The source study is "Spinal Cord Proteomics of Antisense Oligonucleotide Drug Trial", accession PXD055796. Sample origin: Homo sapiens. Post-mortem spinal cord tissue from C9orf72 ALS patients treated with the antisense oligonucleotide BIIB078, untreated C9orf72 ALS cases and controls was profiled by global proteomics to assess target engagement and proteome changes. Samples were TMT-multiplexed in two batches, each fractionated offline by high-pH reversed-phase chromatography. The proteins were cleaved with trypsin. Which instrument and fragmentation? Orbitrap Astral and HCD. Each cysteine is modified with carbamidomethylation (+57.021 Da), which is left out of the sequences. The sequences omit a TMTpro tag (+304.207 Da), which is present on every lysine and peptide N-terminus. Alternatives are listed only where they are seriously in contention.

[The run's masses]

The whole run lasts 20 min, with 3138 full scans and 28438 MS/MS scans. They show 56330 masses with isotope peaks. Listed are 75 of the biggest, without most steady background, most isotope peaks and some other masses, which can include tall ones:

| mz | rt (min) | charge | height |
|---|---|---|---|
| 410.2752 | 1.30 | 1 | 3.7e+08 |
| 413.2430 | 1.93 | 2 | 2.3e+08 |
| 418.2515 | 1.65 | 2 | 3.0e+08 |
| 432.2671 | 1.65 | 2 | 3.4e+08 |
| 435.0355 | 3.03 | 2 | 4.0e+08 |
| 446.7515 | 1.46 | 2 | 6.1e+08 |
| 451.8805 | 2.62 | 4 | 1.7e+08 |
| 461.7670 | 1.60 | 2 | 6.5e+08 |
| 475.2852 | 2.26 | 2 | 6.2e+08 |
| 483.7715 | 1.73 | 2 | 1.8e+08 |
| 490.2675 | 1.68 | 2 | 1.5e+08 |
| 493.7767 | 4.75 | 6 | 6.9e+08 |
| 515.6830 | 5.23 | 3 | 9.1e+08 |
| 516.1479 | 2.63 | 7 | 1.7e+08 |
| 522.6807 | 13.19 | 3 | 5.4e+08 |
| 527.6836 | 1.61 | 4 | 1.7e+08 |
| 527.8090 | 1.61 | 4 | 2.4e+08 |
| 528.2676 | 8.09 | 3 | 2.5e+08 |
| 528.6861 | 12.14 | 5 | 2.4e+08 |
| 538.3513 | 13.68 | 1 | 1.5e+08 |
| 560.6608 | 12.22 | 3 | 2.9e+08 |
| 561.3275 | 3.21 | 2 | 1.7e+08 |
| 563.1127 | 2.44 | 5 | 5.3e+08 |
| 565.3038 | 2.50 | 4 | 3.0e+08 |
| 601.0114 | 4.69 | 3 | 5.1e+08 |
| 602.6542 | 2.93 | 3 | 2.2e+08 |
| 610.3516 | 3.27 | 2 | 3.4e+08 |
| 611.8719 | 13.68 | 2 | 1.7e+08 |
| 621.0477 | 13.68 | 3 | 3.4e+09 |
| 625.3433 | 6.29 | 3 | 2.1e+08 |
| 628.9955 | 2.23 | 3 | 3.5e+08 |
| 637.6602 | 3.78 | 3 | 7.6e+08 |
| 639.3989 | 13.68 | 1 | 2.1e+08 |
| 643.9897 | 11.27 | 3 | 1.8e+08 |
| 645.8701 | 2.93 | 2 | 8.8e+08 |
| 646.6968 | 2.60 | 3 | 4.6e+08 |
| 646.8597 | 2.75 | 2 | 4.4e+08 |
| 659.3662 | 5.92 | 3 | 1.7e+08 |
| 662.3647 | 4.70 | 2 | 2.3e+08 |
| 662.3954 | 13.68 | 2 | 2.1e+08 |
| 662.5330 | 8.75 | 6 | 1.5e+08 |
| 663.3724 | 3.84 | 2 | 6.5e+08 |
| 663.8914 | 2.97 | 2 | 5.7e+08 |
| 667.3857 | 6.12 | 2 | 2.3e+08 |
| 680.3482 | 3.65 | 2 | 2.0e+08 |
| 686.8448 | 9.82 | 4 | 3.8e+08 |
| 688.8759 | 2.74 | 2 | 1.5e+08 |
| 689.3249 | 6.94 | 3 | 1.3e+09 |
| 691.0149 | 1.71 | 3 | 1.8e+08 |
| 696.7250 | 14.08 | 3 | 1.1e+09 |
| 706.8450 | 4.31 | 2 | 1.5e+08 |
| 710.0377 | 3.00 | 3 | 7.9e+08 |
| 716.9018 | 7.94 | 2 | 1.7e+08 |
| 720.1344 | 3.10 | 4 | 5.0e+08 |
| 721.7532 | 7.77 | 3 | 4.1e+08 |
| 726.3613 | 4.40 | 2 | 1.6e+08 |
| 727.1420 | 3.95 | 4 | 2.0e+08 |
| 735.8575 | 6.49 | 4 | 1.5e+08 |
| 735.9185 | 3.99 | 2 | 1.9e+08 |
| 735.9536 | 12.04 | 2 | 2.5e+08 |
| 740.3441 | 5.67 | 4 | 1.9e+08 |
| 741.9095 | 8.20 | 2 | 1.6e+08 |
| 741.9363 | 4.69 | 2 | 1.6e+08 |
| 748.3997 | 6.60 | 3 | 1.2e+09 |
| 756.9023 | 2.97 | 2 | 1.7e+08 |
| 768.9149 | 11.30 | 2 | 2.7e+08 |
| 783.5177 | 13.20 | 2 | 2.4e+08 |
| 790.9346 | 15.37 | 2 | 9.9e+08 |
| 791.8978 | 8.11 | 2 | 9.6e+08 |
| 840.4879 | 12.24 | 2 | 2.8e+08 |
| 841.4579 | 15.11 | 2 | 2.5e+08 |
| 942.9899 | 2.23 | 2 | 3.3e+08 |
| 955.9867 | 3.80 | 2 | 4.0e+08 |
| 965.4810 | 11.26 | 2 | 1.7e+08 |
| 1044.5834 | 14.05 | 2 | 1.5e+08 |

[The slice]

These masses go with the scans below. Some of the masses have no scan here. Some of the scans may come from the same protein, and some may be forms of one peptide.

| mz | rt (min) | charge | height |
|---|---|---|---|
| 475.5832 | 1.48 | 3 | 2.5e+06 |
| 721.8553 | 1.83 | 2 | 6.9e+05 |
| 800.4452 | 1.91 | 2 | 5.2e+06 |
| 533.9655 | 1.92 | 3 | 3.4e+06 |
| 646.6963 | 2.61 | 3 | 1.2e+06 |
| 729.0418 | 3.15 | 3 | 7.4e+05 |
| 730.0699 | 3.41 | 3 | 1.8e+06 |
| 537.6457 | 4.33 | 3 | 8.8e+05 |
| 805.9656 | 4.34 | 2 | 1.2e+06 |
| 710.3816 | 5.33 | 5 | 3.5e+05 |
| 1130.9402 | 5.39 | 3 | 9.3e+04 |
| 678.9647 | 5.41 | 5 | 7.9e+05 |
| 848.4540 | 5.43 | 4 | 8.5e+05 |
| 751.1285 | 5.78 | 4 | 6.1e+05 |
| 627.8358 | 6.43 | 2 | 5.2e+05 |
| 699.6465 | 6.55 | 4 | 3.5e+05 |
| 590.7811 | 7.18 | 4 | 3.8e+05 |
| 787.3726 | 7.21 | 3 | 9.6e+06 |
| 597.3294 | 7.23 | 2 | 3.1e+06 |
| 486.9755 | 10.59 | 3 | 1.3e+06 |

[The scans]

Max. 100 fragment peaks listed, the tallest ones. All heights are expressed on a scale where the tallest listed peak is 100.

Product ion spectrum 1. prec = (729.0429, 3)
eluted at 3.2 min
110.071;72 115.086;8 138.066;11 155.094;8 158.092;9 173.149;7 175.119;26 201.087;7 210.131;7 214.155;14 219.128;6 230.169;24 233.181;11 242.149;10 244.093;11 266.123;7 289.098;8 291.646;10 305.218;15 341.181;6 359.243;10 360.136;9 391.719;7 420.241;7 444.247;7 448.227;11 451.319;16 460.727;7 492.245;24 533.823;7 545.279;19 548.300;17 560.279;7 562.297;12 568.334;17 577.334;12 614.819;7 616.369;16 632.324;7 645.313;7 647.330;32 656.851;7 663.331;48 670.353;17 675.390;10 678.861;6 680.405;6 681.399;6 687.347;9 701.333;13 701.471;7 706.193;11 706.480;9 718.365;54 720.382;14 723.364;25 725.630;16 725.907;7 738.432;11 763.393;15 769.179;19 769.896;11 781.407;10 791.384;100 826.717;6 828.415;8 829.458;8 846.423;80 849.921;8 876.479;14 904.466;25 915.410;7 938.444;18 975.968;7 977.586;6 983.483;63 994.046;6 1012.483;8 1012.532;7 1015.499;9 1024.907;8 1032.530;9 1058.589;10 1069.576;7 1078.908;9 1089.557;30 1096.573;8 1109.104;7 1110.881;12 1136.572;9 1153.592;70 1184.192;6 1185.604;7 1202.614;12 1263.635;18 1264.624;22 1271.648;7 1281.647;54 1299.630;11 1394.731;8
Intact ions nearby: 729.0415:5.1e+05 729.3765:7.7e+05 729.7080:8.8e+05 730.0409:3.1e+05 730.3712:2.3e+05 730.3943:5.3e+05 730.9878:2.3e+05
ID: NEDQIQGLHQACQLAR
Confidence in the match: almost certain, 99%
Could also be: none in contention
Protein: Methionine aminopeptidase 1D, mitochondrial (METAP1D, Q6UB28)
Peak identities: y1 = 175.119, y3 = 359.243, y5 = 647.330, y6 = 718.365, y7 = 846.423, y8 = 983.483, y8(2+) = 492.245, y9 = 1096.573, y10 = 1153.592, y11 = 1281.647, y12 = 1394.731, b2 = 548.300, b3 = 663.331, b4 = 791.384, b5 = 904.466, b6 = 1032.530, b7 = 1089.557, b9(2+) = 670.353, b11(2+) = 769.896, b12(2+) = 849.921, y1-NH3 = 158.092, y6-NH3 = 701.333, y10-NH3 = 1136.572, y11-NH3 = 1264.624, b3-H2O = 645.313, b6-NH3 = 1015.499, b8-NH3 = 1185.604, a4 = 763.393, a5 = 876.479, parent-NH3(3+) = 723.364, QI-CO internal = 214.155, QI internal = 242.149, DQ internal = 244.093, HQ internal = 266.123, CQ internal = 289.098, QAC internal = 360.136, H immonium = 110.071

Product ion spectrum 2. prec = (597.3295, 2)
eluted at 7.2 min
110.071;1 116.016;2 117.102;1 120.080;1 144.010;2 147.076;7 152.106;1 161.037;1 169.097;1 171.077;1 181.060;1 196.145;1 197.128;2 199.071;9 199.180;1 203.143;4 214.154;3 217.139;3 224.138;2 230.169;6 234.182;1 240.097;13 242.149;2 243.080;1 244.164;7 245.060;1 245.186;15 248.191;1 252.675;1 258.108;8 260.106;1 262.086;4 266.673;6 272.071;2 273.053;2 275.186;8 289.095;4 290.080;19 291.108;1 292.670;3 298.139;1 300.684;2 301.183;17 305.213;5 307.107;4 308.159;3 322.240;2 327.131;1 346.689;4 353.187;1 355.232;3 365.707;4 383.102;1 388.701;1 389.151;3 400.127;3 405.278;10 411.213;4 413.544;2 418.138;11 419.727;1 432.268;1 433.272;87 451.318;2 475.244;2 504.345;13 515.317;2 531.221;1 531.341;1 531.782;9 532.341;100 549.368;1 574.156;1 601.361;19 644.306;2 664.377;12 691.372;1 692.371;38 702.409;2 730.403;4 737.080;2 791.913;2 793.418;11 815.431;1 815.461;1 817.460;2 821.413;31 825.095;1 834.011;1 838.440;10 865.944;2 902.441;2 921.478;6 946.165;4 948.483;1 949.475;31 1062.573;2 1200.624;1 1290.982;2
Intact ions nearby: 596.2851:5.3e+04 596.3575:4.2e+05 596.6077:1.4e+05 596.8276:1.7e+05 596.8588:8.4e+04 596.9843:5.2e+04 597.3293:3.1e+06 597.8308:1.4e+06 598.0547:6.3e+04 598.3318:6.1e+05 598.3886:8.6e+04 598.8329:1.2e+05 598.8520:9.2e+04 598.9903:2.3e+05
ID: QVCEQLI
Confidence in the match: almost certain, 98%
Could also be: none in contention
Protein: Collagen alpha-1(XII) chain (COL12A1, Q99715) (or a close relative)
Peak identities: y2 = 245.186, b1 = 433.272, b2 = 532.341, b3 = 692.371, b4 = 821.413, b5 = 949.475, y3-H2O = 355.232, y5-H2O = 644.306, b2-NH3 = 515.317, a1 = 405.278, a2 = 504.345, a3 = 664.377, a4 = 793.418, a5 = 921.478, QL-CO internal = 214.154, EQ-H2O internal = 240.097, QL internal = 242.149, EQ internal = 258.108, VC internal = 260.106, CE-CO internal = 262.086, CE-H2O internal = 272.071, CE internal = 290.080, VCE internal = 389.151, CEQ-H2O internal = 400.127, CEQ internal = 418.138, CEQL internal = 531.221, tag ion = 305.213

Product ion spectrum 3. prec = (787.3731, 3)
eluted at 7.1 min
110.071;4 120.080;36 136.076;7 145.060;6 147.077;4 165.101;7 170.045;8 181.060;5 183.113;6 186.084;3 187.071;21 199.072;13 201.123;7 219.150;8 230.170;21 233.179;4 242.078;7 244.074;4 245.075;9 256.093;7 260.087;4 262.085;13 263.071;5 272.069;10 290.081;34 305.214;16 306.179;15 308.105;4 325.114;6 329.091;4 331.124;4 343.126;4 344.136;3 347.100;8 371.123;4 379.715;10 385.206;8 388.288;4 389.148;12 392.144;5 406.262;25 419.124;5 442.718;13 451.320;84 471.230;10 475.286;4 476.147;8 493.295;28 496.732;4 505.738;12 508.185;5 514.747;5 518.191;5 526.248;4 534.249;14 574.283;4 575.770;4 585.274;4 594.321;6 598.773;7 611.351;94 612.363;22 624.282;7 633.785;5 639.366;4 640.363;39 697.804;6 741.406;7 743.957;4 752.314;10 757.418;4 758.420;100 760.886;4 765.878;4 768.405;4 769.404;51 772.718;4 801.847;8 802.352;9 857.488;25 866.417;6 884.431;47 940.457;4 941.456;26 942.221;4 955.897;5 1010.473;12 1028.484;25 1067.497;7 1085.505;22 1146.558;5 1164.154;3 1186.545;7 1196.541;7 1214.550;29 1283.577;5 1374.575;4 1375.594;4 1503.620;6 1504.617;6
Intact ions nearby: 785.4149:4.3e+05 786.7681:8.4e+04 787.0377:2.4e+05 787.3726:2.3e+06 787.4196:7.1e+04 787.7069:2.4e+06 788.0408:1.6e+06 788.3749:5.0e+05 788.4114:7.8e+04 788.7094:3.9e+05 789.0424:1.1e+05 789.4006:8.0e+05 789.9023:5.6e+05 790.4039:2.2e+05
ID: TSFEDGSGECEVFCK
Confidence in the match: almost certain, 99%
Could also be: none in contention
Protein: Heat shock 70 kDa protein 4L (HSPA4L, O95757)
Peak identities: y1 = 451.320, y2 = 611.351, y2(2+) = 306.179, y3 = 758.420, y3(2+) = 379.715, y4 = 857.488, y6 = 1146.558, b1 = 406.262, b2 = 493.295, b3 = 640.363, b4 = 769.404, b5 = 884.431, b6 = 941.456, b7 = 1028.484, b8 = 1085.505, b9 = 1214.550, b10 = 1374.575, b11 = 1503.620, y2-NH3 = 594.321, b2-H2O = 475.286, b5-H2O = 866.417, b7-H2O = 1010.473, b8-H2O = 1067.497, b9-H2O = 1196.541, a3 = 612.363, a4 = 741.406, GS internal = 145.060, GE internal = 187.071, DGS-H2O internal = 242.078, ED internal = 245.075, DGS internal = 260.087, EC-CO internal = 262.085, EC-H2O internal = 272.069, EC internal = 290.081, FC internal = 308.105, GEC-H2O internal = 329.091, GSGE internal = 331.124, GEC internal = 347.100, CEV internal = 389.148, FED internal = 392.144, ECE internal = 419.124, GECE internal = 476.147, ECEV internal = 518.191, F immonium = 120.080, tag ion = 305.214, b11 isotope = 1504.617

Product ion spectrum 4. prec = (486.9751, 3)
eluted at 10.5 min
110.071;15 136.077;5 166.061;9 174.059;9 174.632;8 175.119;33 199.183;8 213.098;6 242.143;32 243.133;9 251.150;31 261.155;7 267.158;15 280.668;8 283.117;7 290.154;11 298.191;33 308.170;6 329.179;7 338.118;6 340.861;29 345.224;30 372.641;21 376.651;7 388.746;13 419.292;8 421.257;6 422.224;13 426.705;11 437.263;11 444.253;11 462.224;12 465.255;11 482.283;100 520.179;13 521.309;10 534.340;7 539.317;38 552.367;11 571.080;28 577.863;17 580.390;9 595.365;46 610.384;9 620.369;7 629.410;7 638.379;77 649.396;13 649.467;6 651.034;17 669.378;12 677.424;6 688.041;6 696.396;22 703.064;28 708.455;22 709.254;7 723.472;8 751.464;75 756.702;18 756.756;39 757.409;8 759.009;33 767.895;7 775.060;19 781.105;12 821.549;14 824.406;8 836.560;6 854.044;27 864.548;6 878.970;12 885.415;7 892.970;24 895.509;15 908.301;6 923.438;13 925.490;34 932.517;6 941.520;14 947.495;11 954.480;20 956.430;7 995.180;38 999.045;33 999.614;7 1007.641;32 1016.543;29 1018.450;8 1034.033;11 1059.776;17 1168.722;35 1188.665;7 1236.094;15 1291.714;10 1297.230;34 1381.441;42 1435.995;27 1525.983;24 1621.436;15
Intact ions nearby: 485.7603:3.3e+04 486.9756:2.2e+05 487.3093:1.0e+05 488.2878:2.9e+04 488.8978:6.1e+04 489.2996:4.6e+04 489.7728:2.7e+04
ID: FSVLLLHGIR
Confidence in the match: almost certain, 99%
Could also be: none in contention
Protein: Putative protein-lysine deacylase ABHD14B (ABHD14B, Q96IU4)
Peak identities: y1 = 175.119, y3 = 345.224, y4 = 482.283, y5 = 595.365, y5(2+) = 298.191, y6 = 708.455, y7 = 821.549, y9 = 1007.641, b2 = 539.317, b3 = 638.379, b4 = 751.464, b5 = 864.548, y4-NH3 = 465.255, b2-H2O = 521.309, b3-H2O = 620.369, a3 = 610.384, a4 = 723.472, a5 = 836.560, LHG internal = 308.170, LLHG internal = 421.257, H immonium = 110.071

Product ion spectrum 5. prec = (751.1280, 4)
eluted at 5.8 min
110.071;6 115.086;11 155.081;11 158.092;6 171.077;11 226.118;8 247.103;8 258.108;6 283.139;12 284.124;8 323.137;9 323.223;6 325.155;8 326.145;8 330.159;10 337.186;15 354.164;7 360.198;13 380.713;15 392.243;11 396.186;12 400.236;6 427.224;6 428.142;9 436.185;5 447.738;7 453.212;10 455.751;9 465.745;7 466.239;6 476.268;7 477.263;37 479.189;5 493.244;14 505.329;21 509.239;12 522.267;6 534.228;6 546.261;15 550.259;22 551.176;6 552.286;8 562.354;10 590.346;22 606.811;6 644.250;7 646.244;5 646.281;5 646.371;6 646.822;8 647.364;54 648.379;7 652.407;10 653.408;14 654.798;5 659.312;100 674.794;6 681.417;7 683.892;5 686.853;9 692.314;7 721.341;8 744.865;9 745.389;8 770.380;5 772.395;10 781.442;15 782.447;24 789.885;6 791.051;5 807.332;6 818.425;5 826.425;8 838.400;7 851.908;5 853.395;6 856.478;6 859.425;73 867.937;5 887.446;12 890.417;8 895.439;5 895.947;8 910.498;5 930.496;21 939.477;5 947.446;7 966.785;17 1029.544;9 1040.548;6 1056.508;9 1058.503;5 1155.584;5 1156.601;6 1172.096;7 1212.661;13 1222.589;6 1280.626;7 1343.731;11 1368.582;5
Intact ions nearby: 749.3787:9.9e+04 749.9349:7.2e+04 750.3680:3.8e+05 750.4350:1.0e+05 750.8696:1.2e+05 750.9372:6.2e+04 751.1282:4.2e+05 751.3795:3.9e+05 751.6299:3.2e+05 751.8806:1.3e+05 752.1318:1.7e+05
ID: GDIGP[Oxidation]P[Oxidation]GPQGPP[Oxidation]GPQGPNGLSIP[Oxidation]GEQGR
Confidence in the match: less likely, 35%
Could also be: none in contention
Protein: Collagen alpha-1(XII) chain (COL12A1, Q99715), if the peptide is right
Peak identities: y3 = 360.198, y5 = 546.261, y6 = 659.312, y6(2+) = 330.159, y7 = 772.395, y8 = 859.425, y10 = 1029.544, y18(2+) = 895.439, b2 = 477.263, b3 = 590.346, b4 = 647.364, b7 = 930.496, b9 = 1155.584, y1-NH3 = 158.092, y13-NH3 = 1280.626, y17-NH3(2+) = 838.400, y22-NH3(2+) = 1056.508, a3 = 562.354, GPQ internal = 283.139, GP[Oxidation]P[Oxidation] internal = 284.124, GPNG internal = 326.145, P[Oxidation]GPQ internal = 396.186, P[Oxidation]GPQG internal = 453.212, P[Oxidation]P[Oxidation]GPQ internal = 509.239, P[Oxidation]GPQGP internal = 550.259, y18(2+) isotope = 895.947

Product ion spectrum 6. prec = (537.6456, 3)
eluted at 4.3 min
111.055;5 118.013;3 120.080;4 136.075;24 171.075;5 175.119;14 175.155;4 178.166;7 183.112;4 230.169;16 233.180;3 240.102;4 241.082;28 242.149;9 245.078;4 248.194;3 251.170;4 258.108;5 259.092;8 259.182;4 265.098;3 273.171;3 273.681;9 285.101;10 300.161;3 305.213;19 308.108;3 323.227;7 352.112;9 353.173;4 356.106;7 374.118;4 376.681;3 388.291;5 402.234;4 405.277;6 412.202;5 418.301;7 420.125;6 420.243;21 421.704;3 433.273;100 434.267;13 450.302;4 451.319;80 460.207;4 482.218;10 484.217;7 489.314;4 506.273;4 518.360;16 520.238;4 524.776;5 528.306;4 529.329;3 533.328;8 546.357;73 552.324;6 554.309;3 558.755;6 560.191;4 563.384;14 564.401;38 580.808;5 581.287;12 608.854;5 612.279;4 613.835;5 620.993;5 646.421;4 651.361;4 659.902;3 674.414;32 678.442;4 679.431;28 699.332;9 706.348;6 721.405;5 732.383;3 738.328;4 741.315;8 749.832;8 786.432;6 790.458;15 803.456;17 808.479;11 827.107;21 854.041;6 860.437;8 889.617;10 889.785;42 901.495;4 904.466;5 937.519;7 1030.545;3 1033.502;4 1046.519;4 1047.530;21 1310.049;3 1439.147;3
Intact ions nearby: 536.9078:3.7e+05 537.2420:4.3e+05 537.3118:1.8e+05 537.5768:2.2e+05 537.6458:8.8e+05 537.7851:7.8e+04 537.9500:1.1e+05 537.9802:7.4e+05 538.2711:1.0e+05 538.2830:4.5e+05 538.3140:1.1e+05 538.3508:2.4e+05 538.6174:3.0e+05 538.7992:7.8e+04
ID: QLQEEDLK
Confidence in the match: almost certain, 99%
Could also be: none in contention
Protein: Coiled-coil domain-containing protein 50 (CCDC50, Q8IVM0) (or a close relative)
Peak identities: y1 = 451.319, y2 = 564.401, y3 = 679.431, y4 = 808.479, y5 = 937.519, b1 = 433.273, b2 = 546.357, b3 = 674.414, b4 = 803.456, b6 = 1047.530, y4-H2O = 790.458, y6-NH3(2+) = 524.776, b2-NH3 = 529.329, b4-NH3 = 786.432, a1 = 405.277, a2 = 518.360, a3 = 646.421, EE-H2O internal = 241.082, LQ internal = 242.149, ED internal = 245.078, QE internal = 258.108, EE internal = 259.092, EED-H2O internal = 356.106, EED internal = 374.118, tag ion = 305.213

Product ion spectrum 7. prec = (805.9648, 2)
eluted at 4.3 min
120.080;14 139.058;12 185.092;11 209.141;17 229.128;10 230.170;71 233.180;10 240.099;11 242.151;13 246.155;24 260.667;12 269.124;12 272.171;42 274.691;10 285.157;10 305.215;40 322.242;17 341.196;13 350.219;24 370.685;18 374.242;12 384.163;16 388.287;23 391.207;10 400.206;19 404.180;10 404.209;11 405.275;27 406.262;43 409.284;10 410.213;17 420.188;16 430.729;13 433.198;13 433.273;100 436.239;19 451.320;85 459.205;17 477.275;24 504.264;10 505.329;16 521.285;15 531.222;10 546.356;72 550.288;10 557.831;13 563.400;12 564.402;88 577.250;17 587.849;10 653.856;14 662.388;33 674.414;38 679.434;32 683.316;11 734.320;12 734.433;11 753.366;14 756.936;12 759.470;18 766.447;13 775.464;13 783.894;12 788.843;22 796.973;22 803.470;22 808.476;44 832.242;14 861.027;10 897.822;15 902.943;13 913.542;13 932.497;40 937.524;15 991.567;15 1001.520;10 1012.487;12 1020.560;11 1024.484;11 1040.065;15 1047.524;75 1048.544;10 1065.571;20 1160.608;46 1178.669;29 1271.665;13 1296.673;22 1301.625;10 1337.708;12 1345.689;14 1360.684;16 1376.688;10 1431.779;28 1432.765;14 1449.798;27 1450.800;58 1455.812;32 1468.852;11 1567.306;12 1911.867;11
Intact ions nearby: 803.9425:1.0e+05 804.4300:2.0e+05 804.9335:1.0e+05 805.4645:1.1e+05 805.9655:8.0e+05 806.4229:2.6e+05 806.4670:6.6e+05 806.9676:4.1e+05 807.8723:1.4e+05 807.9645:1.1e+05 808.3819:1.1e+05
The same neutral mass as scan 6, in a different charge state and at about the same time. Recurring here: scan 6's b2, b3, b6, y1, y2, y3, y4 and y5.
ID: QLQEEDLK
Confidence in the match: almost certain, 99%
Could also be: none in contention
Protein: Coiled-coil domain-containing protein 50 (CCDC50, Q8IVM0) (or a close relative)
Peak identities: y1 = 451.320, y2 = 564.402, y3 = 679.434, y4 = 808.476, y5 = 937.524, y6 = 1065.571, y7 = 1178.669, b1 = 433.273, b2 = 546.356, b3 = 674.414, b5 = 932.497, b6 = 1047.524, b7 = 1160.608, y6-NH3 = 1048.544, a1 = 405.275, tag ion = 305.215

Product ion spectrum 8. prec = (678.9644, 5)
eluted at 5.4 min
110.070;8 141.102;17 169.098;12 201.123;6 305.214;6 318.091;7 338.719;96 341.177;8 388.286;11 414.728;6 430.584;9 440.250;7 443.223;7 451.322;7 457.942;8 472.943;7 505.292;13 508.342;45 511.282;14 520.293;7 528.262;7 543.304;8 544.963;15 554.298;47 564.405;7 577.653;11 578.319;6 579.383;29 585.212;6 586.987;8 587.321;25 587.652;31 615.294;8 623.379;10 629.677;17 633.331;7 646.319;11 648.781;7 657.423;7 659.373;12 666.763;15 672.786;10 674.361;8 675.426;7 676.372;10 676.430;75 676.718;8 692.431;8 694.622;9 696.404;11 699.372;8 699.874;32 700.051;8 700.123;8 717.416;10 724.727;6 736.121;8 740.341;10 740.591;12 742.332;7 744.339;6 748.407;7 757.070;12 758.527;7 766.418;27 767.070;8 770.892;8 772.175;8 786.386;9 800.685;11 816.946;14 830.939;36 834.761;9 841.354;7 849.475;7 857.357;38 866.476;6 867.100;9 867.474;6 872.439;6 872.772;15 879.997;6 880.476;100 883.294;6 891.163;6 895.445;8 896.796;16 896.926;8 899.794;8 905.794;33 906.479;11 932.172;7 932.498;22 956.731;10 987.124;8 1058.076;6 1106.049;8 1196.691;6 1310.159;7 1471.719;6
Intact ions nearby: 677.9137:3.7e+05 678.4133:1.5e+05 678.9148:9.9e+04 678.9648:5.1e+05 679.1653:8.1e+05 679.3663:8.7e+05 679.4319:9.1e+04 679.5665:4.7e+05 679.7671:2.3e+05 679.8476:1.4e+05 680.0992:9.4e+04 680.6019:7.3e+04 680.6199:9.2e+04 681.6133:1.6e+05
ID: AEHQDKVDEVPGLSGQSDDVPAGK
Confidence in the match: almost certain, 99%
Could also be: none in contention
Protein: Breast carcinoma-amplified sequence 1 (BCAS1, O75363)
Peak identities: y1 = 451.322, y2 = 508.342, y3 = 579.383, y4 = 676.430, y4(2+) = 338.719, b2 = 505.292, b5(2+) = 443.223, b6(2+) = 659.373, b7(3+) = 472.943, b8(2+) = 766.418, b8(3+) = 511.282, b9(2+) = 830.939, b9(3+) = 554.298, b10(2+) = 880.476, b10(3+) = 587.321, b13(3+) = 676.372, b16(3+) = 767.070, b19(3+) = 872.772, b20(3+) = 905.794, PA-CO internal = 141.102, PA internal = 169.098, LS internal = 201.123, SDD internal = 318.091, H immonium = 110.070, tag ion = 305.214, b10(3+) isotope = 587.652

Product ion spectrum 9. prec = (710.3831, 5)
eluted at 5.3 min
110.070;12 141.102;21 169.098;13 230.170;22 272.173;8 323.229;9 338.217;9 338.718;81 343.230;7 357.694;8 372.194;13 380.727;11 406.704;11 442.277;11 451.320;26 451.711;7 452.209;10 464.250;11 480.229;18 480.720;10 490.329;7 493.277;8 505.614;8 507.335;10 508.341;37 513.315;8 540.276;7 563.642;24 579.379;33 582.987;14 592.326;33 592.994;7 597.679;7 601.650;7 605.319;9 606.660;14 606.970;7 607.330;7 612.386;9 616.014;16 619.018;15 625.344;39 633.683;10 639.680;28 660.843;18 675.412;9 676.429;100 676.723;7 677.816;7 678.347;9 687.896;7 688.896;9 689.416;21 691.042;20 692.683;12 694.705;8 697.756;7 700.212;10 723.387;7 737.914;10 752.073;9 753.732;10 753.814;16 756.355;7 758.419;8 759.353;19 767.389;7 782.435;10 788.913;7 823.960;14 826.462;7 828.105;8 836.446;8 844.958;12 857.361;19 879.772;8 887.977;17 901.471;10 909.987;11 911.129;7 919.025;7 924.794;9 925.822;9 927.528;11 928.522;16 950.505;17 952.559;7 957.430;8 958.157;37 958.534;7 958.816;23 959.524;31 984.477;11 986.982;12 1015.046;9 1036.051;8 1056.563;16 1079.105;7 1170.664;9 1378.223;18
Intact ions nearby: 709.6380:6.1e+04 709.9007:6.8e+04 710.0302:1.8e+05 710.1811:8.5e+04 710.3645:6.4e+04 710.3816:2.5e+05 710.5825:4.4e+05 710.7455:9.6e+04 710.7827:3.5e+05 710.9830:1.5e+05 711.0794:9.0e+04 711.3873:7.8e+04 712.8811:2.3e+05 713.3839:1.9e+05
ID: R[Deamidated]AEHQDKVDEVPGLSGQSDDVPAGK
Confidence in the match: less likely, 20%
Could also be: RAEHQ[Deamidated]DKVDEVPGLSGQSDDVPAGK (less likely, 15%)
The fragments leave the site open.
Protein: Breast carcinoma-amplified sequence 1 (BCAS1, O75363), if the peptide is right
Peak identities, assuming the first: y1 = 451.320, y2 = 508.341, y3 = 579.379, y4 = 676.429, y4(2+) = 338.718, b5(2+) = 464.250, b7(2+) = 737.914, b9(2+) = 844.958, b9(3+) = 563.642, b10(3+) = 606.660, b11(3+) = 639.680, b13(2+) = 1036.051, b13(3+) = 691.042, b21(3+) = 958.157, y2-H2O = 490.329, b9-NH3(2+) = 836.446, b11-NH3(2+) = 950.505, PGLSGQ internal = 540.276, H immonium = 110.070

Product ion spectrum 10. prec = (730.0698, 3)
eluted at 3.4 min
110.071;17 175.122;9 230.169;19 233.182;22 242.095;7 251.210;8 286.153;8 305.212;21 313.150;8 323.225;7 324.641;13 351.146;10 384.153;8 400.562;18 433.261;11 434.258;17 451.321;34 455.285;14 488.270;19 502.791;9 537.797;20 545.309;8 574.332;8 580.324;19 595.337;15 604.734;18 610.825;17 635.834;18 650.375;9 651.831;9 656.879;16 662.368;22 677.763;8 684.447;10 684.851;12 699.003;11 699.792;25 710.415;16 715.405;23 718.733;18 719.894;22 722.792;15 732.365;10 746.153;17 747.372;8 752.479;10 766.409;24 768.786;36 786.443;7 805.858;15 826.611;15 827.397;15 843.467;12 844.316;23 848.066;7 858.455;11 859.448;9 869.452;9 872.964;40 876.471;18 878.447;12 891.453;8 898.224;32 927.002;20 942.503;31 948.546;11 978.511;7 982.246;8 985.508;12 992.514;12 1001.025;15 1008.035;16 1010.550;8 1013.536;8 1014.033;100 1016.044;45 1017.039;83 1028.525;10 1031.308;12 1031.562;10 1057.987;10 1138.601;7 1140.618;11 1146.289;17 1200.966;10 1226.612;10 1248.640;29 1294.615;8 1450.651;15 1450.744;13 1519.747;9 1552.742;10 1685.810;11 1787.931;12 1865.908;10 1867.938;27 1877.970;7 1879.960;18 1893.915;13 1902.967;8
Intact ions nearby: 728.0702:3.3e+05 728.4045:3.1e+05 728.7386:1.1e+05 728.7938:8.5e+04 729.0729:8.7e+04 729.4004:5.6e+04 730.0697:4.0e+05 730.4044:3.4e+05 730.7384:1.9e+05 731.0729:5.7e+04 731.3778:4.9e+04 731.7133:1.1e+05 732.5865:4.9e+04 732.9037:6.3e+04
ID: EVEVDRSETSTSLK
Confidence in the match: highly likely, 90%
Could also be: none in contention
Protein: Collagen alpha-1(XII) chain (COL12A1, Q99715)
Peak identities: y1 = 451.321, y4 = 752.479, y9(2+) = 656.879, b1 = 434.258, b3 = 662.368, b5 = 876.471, b8 = 1248.640, b13(2+) = 869.452, b5-H2O = 858.455, b11-H2O = 1519.747

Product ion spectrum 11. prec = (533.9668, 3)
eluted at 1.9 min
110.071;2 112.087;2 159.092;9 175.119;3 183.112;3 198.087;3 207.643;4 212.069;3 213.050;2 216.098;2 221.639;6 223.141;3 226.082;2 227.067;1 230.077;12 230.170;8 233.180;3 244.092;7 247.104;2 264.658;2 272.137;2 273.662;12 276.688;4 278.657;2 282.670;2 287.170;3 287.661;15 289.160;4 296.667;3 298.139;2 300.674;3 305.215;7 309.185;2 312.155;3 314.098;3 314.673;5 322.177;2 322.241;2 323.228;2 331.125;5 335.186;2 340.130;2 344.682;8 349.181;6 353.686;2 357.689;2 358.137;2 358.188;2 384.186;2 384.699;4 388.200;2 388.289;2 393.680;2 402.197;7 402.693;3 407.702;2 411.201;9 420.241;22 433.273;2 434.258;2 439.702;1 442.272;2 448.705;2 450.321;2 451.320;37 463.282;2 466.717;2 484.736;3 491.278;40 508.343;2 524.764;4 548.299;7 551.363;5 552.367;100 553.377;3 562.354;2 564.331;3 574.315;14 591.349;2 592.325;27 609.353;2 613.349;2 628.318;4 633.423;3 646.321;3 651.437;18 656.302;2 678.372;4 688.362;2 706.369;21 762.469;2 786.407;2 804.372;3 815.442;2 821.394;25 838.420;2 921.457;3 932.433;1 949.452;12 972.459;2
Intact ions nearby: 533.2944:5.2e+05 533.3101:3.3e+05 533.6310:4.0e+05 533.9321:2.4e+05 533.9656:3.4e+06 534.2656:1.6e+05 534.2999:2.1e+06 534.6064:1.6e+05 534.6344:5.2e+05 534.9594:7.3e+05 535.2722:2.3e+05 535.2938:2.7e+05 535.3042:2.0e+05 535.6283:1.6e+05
ID: DATNDQVTK
Confidence in the match: almost certain, 99%
Could also be: none in contention
Protein: Isocitrate dehydrogenase [NADP] cytoplasmic (IDH1, O75874)
Peak identities: y1 = 451.320, y2 = 552.367, y2(2+) = 276.688, y3 = 651.437, b1 = 420.241, b2 = 491.278, b3 = 592.325, b4 = 706.369, b5 = 821.394, b6 = 949.452, y3-H2O = 633.423, y4-NH3 = 762.469, b3-H2O = 574.315, b4-H2O = 688.362, b5-NH3 = 804.372, b6-NH3 = 932.433, a2 = 463.282, a3 = 564.331, a4 = 678.372, a6 = 921.457, TN-H2O internal = 198.087, TN internal = 216.098, ND internal = 230.077, DQ internal = 244.092, TND internal = 331.125, NDQ internal = 358.137, tag ion = 305.215

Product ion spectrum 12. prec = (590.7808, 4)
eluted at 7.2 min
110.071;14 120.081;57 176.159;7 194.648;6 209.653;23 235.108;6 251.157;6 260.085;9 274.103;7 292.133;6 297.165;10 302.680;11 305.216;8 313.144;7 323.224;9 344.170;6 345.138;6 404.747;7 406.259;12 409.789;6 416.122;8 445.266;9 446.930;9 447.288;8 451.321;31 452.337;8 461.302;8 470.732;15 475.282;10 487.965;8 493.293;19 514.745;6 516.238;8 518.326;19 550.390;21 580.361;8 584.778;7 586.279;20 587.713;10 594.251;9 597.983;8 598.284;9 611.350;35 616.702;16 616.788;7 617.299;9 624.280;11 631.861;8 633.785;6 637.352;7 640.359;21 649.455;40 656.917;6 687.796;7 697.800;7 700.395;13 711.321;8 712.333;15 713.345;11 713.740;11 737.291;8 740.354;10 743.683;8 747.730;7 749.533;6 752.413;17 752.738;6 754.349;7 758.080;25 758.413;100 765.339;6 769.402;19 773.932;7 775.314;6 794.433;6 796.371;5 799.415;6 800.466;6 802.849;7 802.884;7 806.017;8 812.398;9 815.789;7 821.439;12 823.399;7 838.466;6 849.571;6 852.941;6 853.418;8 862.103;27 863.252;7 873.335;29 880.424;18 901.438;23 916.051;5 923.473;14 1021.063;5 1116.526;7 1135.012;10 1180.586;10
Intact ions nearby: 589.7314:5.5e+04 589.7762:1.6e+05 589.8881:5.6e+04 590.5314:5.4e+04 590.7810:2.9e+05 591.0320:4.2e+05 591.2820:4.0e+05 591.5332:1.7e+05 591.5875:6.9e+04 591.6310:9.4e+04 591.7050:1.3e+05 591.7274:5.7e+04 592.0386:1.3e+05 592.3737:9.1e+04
The same neutral mass as scan 3, at another charge and at about the same time. The peaks in common include that scan's b1, b2, b3, b4, y1, y2 and y3.
ID: TSFEDGSGECEVFCK
Confidence in the match: almost certain, 99%
Could also be: none in contention
Protein: Heat shock 70 kDa protein 4L (HSPA4L, O95757)
Peak identities: y1 = 451.321, y2 = 611.350, y3 = 758.413, y11(2+) = 796.371, b1 = 406.259, b2 = 493.293, b3 = 640.359, b4 = 769.402, b2-H2O = 475.282, parent-H2O(4+) = 586.279, DGS internal = 260.085, SGE internal = 274.103, F immonium = 120.081, tag ion = 305.216

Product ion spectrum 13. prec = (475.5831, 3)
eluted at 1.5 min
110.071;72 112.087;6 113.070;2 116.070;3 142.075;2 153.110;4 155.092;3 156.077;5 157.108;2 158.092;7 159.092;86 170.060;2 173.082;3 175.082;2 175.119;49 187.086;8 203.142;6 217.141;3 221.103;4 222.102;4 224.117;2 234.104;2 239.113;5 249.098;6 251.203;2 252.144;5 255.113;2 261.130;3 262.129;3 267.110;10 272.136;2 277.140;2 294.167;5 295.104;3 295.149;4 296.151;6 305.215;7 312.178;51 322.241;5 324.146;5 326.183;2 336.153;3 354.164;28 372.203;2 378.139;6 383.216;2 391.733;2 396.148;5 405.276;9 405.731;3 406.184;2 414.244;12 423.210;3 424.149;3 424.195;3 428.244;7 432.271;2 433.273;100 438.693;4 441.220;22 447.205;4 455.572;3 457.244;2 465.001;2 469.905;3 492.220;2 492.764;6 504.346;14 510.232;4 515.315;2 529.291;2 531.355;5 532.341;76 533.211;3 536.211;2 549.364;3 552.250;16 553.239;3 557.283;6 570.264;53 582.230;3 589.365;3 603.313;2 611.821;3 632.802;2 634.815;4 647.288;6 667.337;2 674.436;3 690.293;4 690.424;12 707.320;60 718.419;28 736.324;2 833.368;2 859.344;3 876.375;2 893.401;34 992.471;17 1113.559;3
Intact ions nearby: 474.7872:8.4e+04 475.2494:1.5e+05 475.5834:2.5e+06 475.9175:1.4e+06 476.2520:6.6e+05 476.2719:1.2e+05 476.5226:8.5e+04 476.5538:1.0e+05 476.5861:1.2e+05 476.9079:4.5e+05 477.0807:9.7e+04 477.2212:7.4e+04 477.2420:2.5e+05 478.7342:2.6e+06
ID: QVWHEEHR
Confidence in the match: almost certain, 99%
Could also be: none in contention
Protein: Moesin (MSN, P26038)
Peak identities: y1 = 175.119, y2 = 312.178, y3 = 441.220, y4 = 570.264, y5 = 707.320, y5(2+) = 354.164, y6 = 893.401, y6(2+) = 447.205, y7 = 992.471, b1 = 433.273, b2 = 532.341, b3 = 718.419, b4(2+) = 428.244, b5(2+) = 492.764, b6 = 1113.559, b6(2+) = 557.283, y1-H2O = 157.108, y1-NH3 = 158.092, y2-H2O = 294.167, y2-NH3 = 295.149, y3-H2O = 423.210, y3-NH3 = 424.195, y4-H2O = 552.250, y4-NH3 = 553.239, y5-NH3 = 690.293, y6-NH3 = 876.375, y6-NH3(2+) = 438.693, b2-NH3 = 515.315, a1 = 405.276, a2 = 504.346, a3 = 690.424, parent-NH3(3+) = 469.905, HE-CO internal = 239.113, HE-H2O internal = 249.098, HE internal = 267.110, WH-CO internal = 296.151, WH internal = 324.146, HEE-H2O internal = 378.139, HEE internal = 396.148, HEEH internal = 533.211, WHEE internal = 582.230, H immonium = 110.071, R-NH3 immonium = 112.087, W immonium = 159.092, tag ion = 305.215

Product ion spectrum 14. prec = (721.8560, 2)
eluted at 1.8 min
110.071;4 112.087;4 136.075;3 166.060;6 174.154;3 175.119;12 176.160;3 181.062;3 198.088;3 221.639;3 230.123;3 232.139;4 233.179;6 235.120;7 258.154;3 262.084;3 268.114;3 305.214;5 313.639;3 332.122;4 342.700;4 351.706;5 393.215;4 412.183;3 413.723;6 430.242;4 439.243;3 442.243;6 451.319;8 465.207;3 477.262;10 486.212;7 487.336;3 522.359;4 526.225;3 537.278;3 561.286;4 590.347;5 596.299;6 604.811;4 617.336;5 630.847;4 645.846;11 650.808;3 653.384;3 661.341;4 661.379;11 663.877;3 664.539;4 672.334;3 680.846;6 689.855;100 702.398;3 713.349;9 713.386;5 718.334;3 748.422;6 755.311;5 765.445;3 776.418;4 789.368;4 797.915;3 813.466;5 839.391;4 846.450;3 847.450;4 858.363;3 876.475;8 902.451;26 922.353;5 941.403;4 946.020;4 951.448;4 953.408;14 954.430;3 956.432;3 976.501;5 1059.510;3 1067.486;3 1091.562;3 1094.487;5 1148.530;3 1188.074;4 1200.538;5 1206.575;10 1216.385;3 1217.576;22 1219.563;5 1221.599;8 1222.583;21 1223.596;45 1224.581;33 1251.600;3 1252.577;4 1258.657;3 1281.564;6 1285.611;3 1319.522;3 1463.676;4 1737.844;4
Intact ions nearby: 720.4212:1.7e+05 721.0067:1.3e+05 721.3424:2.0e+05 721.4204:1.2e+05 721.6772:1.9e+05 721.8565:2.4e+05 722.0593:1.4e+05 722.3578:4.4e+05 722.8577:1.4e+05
ID: GDIASQNMM[Oxidation]R
Confidence in the match: about even, 60%
Could also be: GDIASQNM[Oxidation]MR (less likely, 25%)
The fragments leave the site open.
Protein: Collagen alpha-1(XII) chain (COL12A1, Q99715)
Peak identities, assuming the first: y1 = 175.119, b2 = 477.262, b3 = 590.347, b4 = 661.379, b5 = 748.422, b6 = 876.475, y2-CH4SO = 258.154, y6-CH4SO = 718.334, y7-CH4SO = 789.368, y8-CH4SO = 902.451, parent-CH4SO(2+) = 689.855, parent-NH3(2+) = 713.349, R-NH3 immonium = 112.087, tag ion = 305.214

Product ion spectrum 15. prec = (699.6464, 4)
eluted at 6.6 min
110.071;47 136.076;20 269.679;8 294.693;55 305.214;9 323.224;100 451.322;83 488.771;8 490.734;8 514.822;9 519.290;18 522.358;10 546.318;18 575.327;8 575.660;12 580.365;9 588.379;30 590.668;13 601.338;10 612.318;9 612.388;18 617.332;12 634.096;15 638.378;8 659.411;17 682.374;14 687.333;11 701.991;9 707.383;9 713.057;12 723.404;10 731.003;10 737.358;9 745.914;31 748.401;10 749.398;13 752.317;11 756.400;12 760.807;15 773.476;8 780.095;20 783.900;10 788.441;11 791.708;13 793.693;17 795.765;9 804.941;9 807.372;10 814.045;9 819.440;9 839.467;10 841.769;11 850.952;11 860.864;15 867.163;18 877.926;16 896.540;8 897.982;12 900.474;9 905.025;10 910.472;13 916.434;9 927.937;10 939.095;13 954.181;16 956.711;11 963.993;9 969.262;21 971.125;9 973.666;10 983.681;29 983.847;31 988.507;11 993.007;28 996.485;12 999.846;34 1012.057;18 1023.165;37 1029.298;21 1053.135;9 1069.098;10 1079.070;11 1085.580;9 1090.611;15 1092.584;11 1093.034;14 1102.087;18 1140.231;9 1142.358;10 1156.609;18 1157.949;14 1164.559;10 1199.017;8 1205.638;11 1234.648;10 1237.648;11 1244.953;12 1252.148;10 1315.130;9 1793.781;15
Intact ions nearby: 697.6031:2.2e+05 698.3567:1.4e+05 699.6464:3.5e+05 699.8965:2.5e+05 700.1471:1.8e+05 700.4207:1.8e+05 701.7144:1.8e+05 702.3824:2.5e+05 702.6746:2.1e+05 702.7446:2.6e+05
ID: no confident match

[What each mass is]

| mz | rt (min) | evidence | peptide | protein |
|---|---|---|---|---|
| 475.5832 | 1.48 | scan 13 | QVWHEEHR | MSN |
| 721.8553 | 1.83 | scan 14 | GDIASQNMM[Oxidation]R (site uncertain) | COL12A1 |
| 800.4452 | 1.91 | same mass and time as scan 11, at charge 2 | DATNDQVTK | IDH1 |
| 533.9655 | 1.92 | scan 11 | DATNDQVTK | IDH1 |
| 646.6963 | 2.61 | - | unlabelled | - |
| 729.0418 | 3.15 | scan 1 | NEDQIQGLHQACQLAR | METAP1D |
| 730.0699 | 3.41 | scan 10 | EVEVDRSETSTSLK | COL12A1 |
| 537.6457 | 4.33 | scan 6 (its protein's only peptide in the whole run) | QLQEEDLK | CCDC50 (or a close relative) (rests on one peptide) |
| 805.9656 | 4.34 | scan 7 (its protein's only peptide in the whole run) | QLQEEDLK | CCDC50 (or a close relative) (rests on one peptide) |
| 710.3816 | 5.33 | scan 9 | R[Deamidated]AEHQDKVDEVPGLSGQSDDVPAGK (only a guess) | BCAS1, if the peptide is right |
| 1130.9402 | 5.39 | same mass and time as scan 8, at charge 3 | AEHQDKVDEVPGLSGQSDDVPAGK | BCAS1 |
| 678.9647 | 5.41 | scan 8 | AEHQDKVDEVPGLSGQSDDVPAGK | BCAS1 |
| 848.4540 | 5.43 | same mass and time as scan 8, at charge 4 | AEHQDKVDEVPGLSGQSDDVPAGK | BCAS1 |
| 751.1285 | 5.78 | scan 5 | GDIGP[Oxidation]P[Oxidation]GPQGPP[Oxidation]GPQGPNGLSIP[Oxidation]GEQGR (only a guess) | COL12A1, if the peptide is right |
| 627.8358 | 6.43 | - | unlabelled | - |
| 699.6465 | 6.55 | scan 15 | unlabelled | - |
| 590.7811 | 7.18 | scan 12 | TSFEDGSGECEVFCK | HSPA4L |
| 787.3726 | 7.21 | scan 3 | TSFEDGSGECEVFCK | HSPA4L |
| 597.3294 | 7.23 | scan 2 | QVCEQLI | COL12A1 (or a close relative) |
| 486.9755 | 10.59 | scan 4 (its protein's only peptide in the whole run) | FSVLLLHGIR | ABHD14B (rests on one peptide) |

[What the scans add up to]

- Scans 2, 10 and 14: 3 peptides of Collagen alpha-1(XII) chain (COL12A1, Q99715). These scans cover residues 1609-1622, 2896-2905 and 2910-2916 of its 3063 residues. 1 of the peptides could also come from a close relative. Scan 5 may belong here too.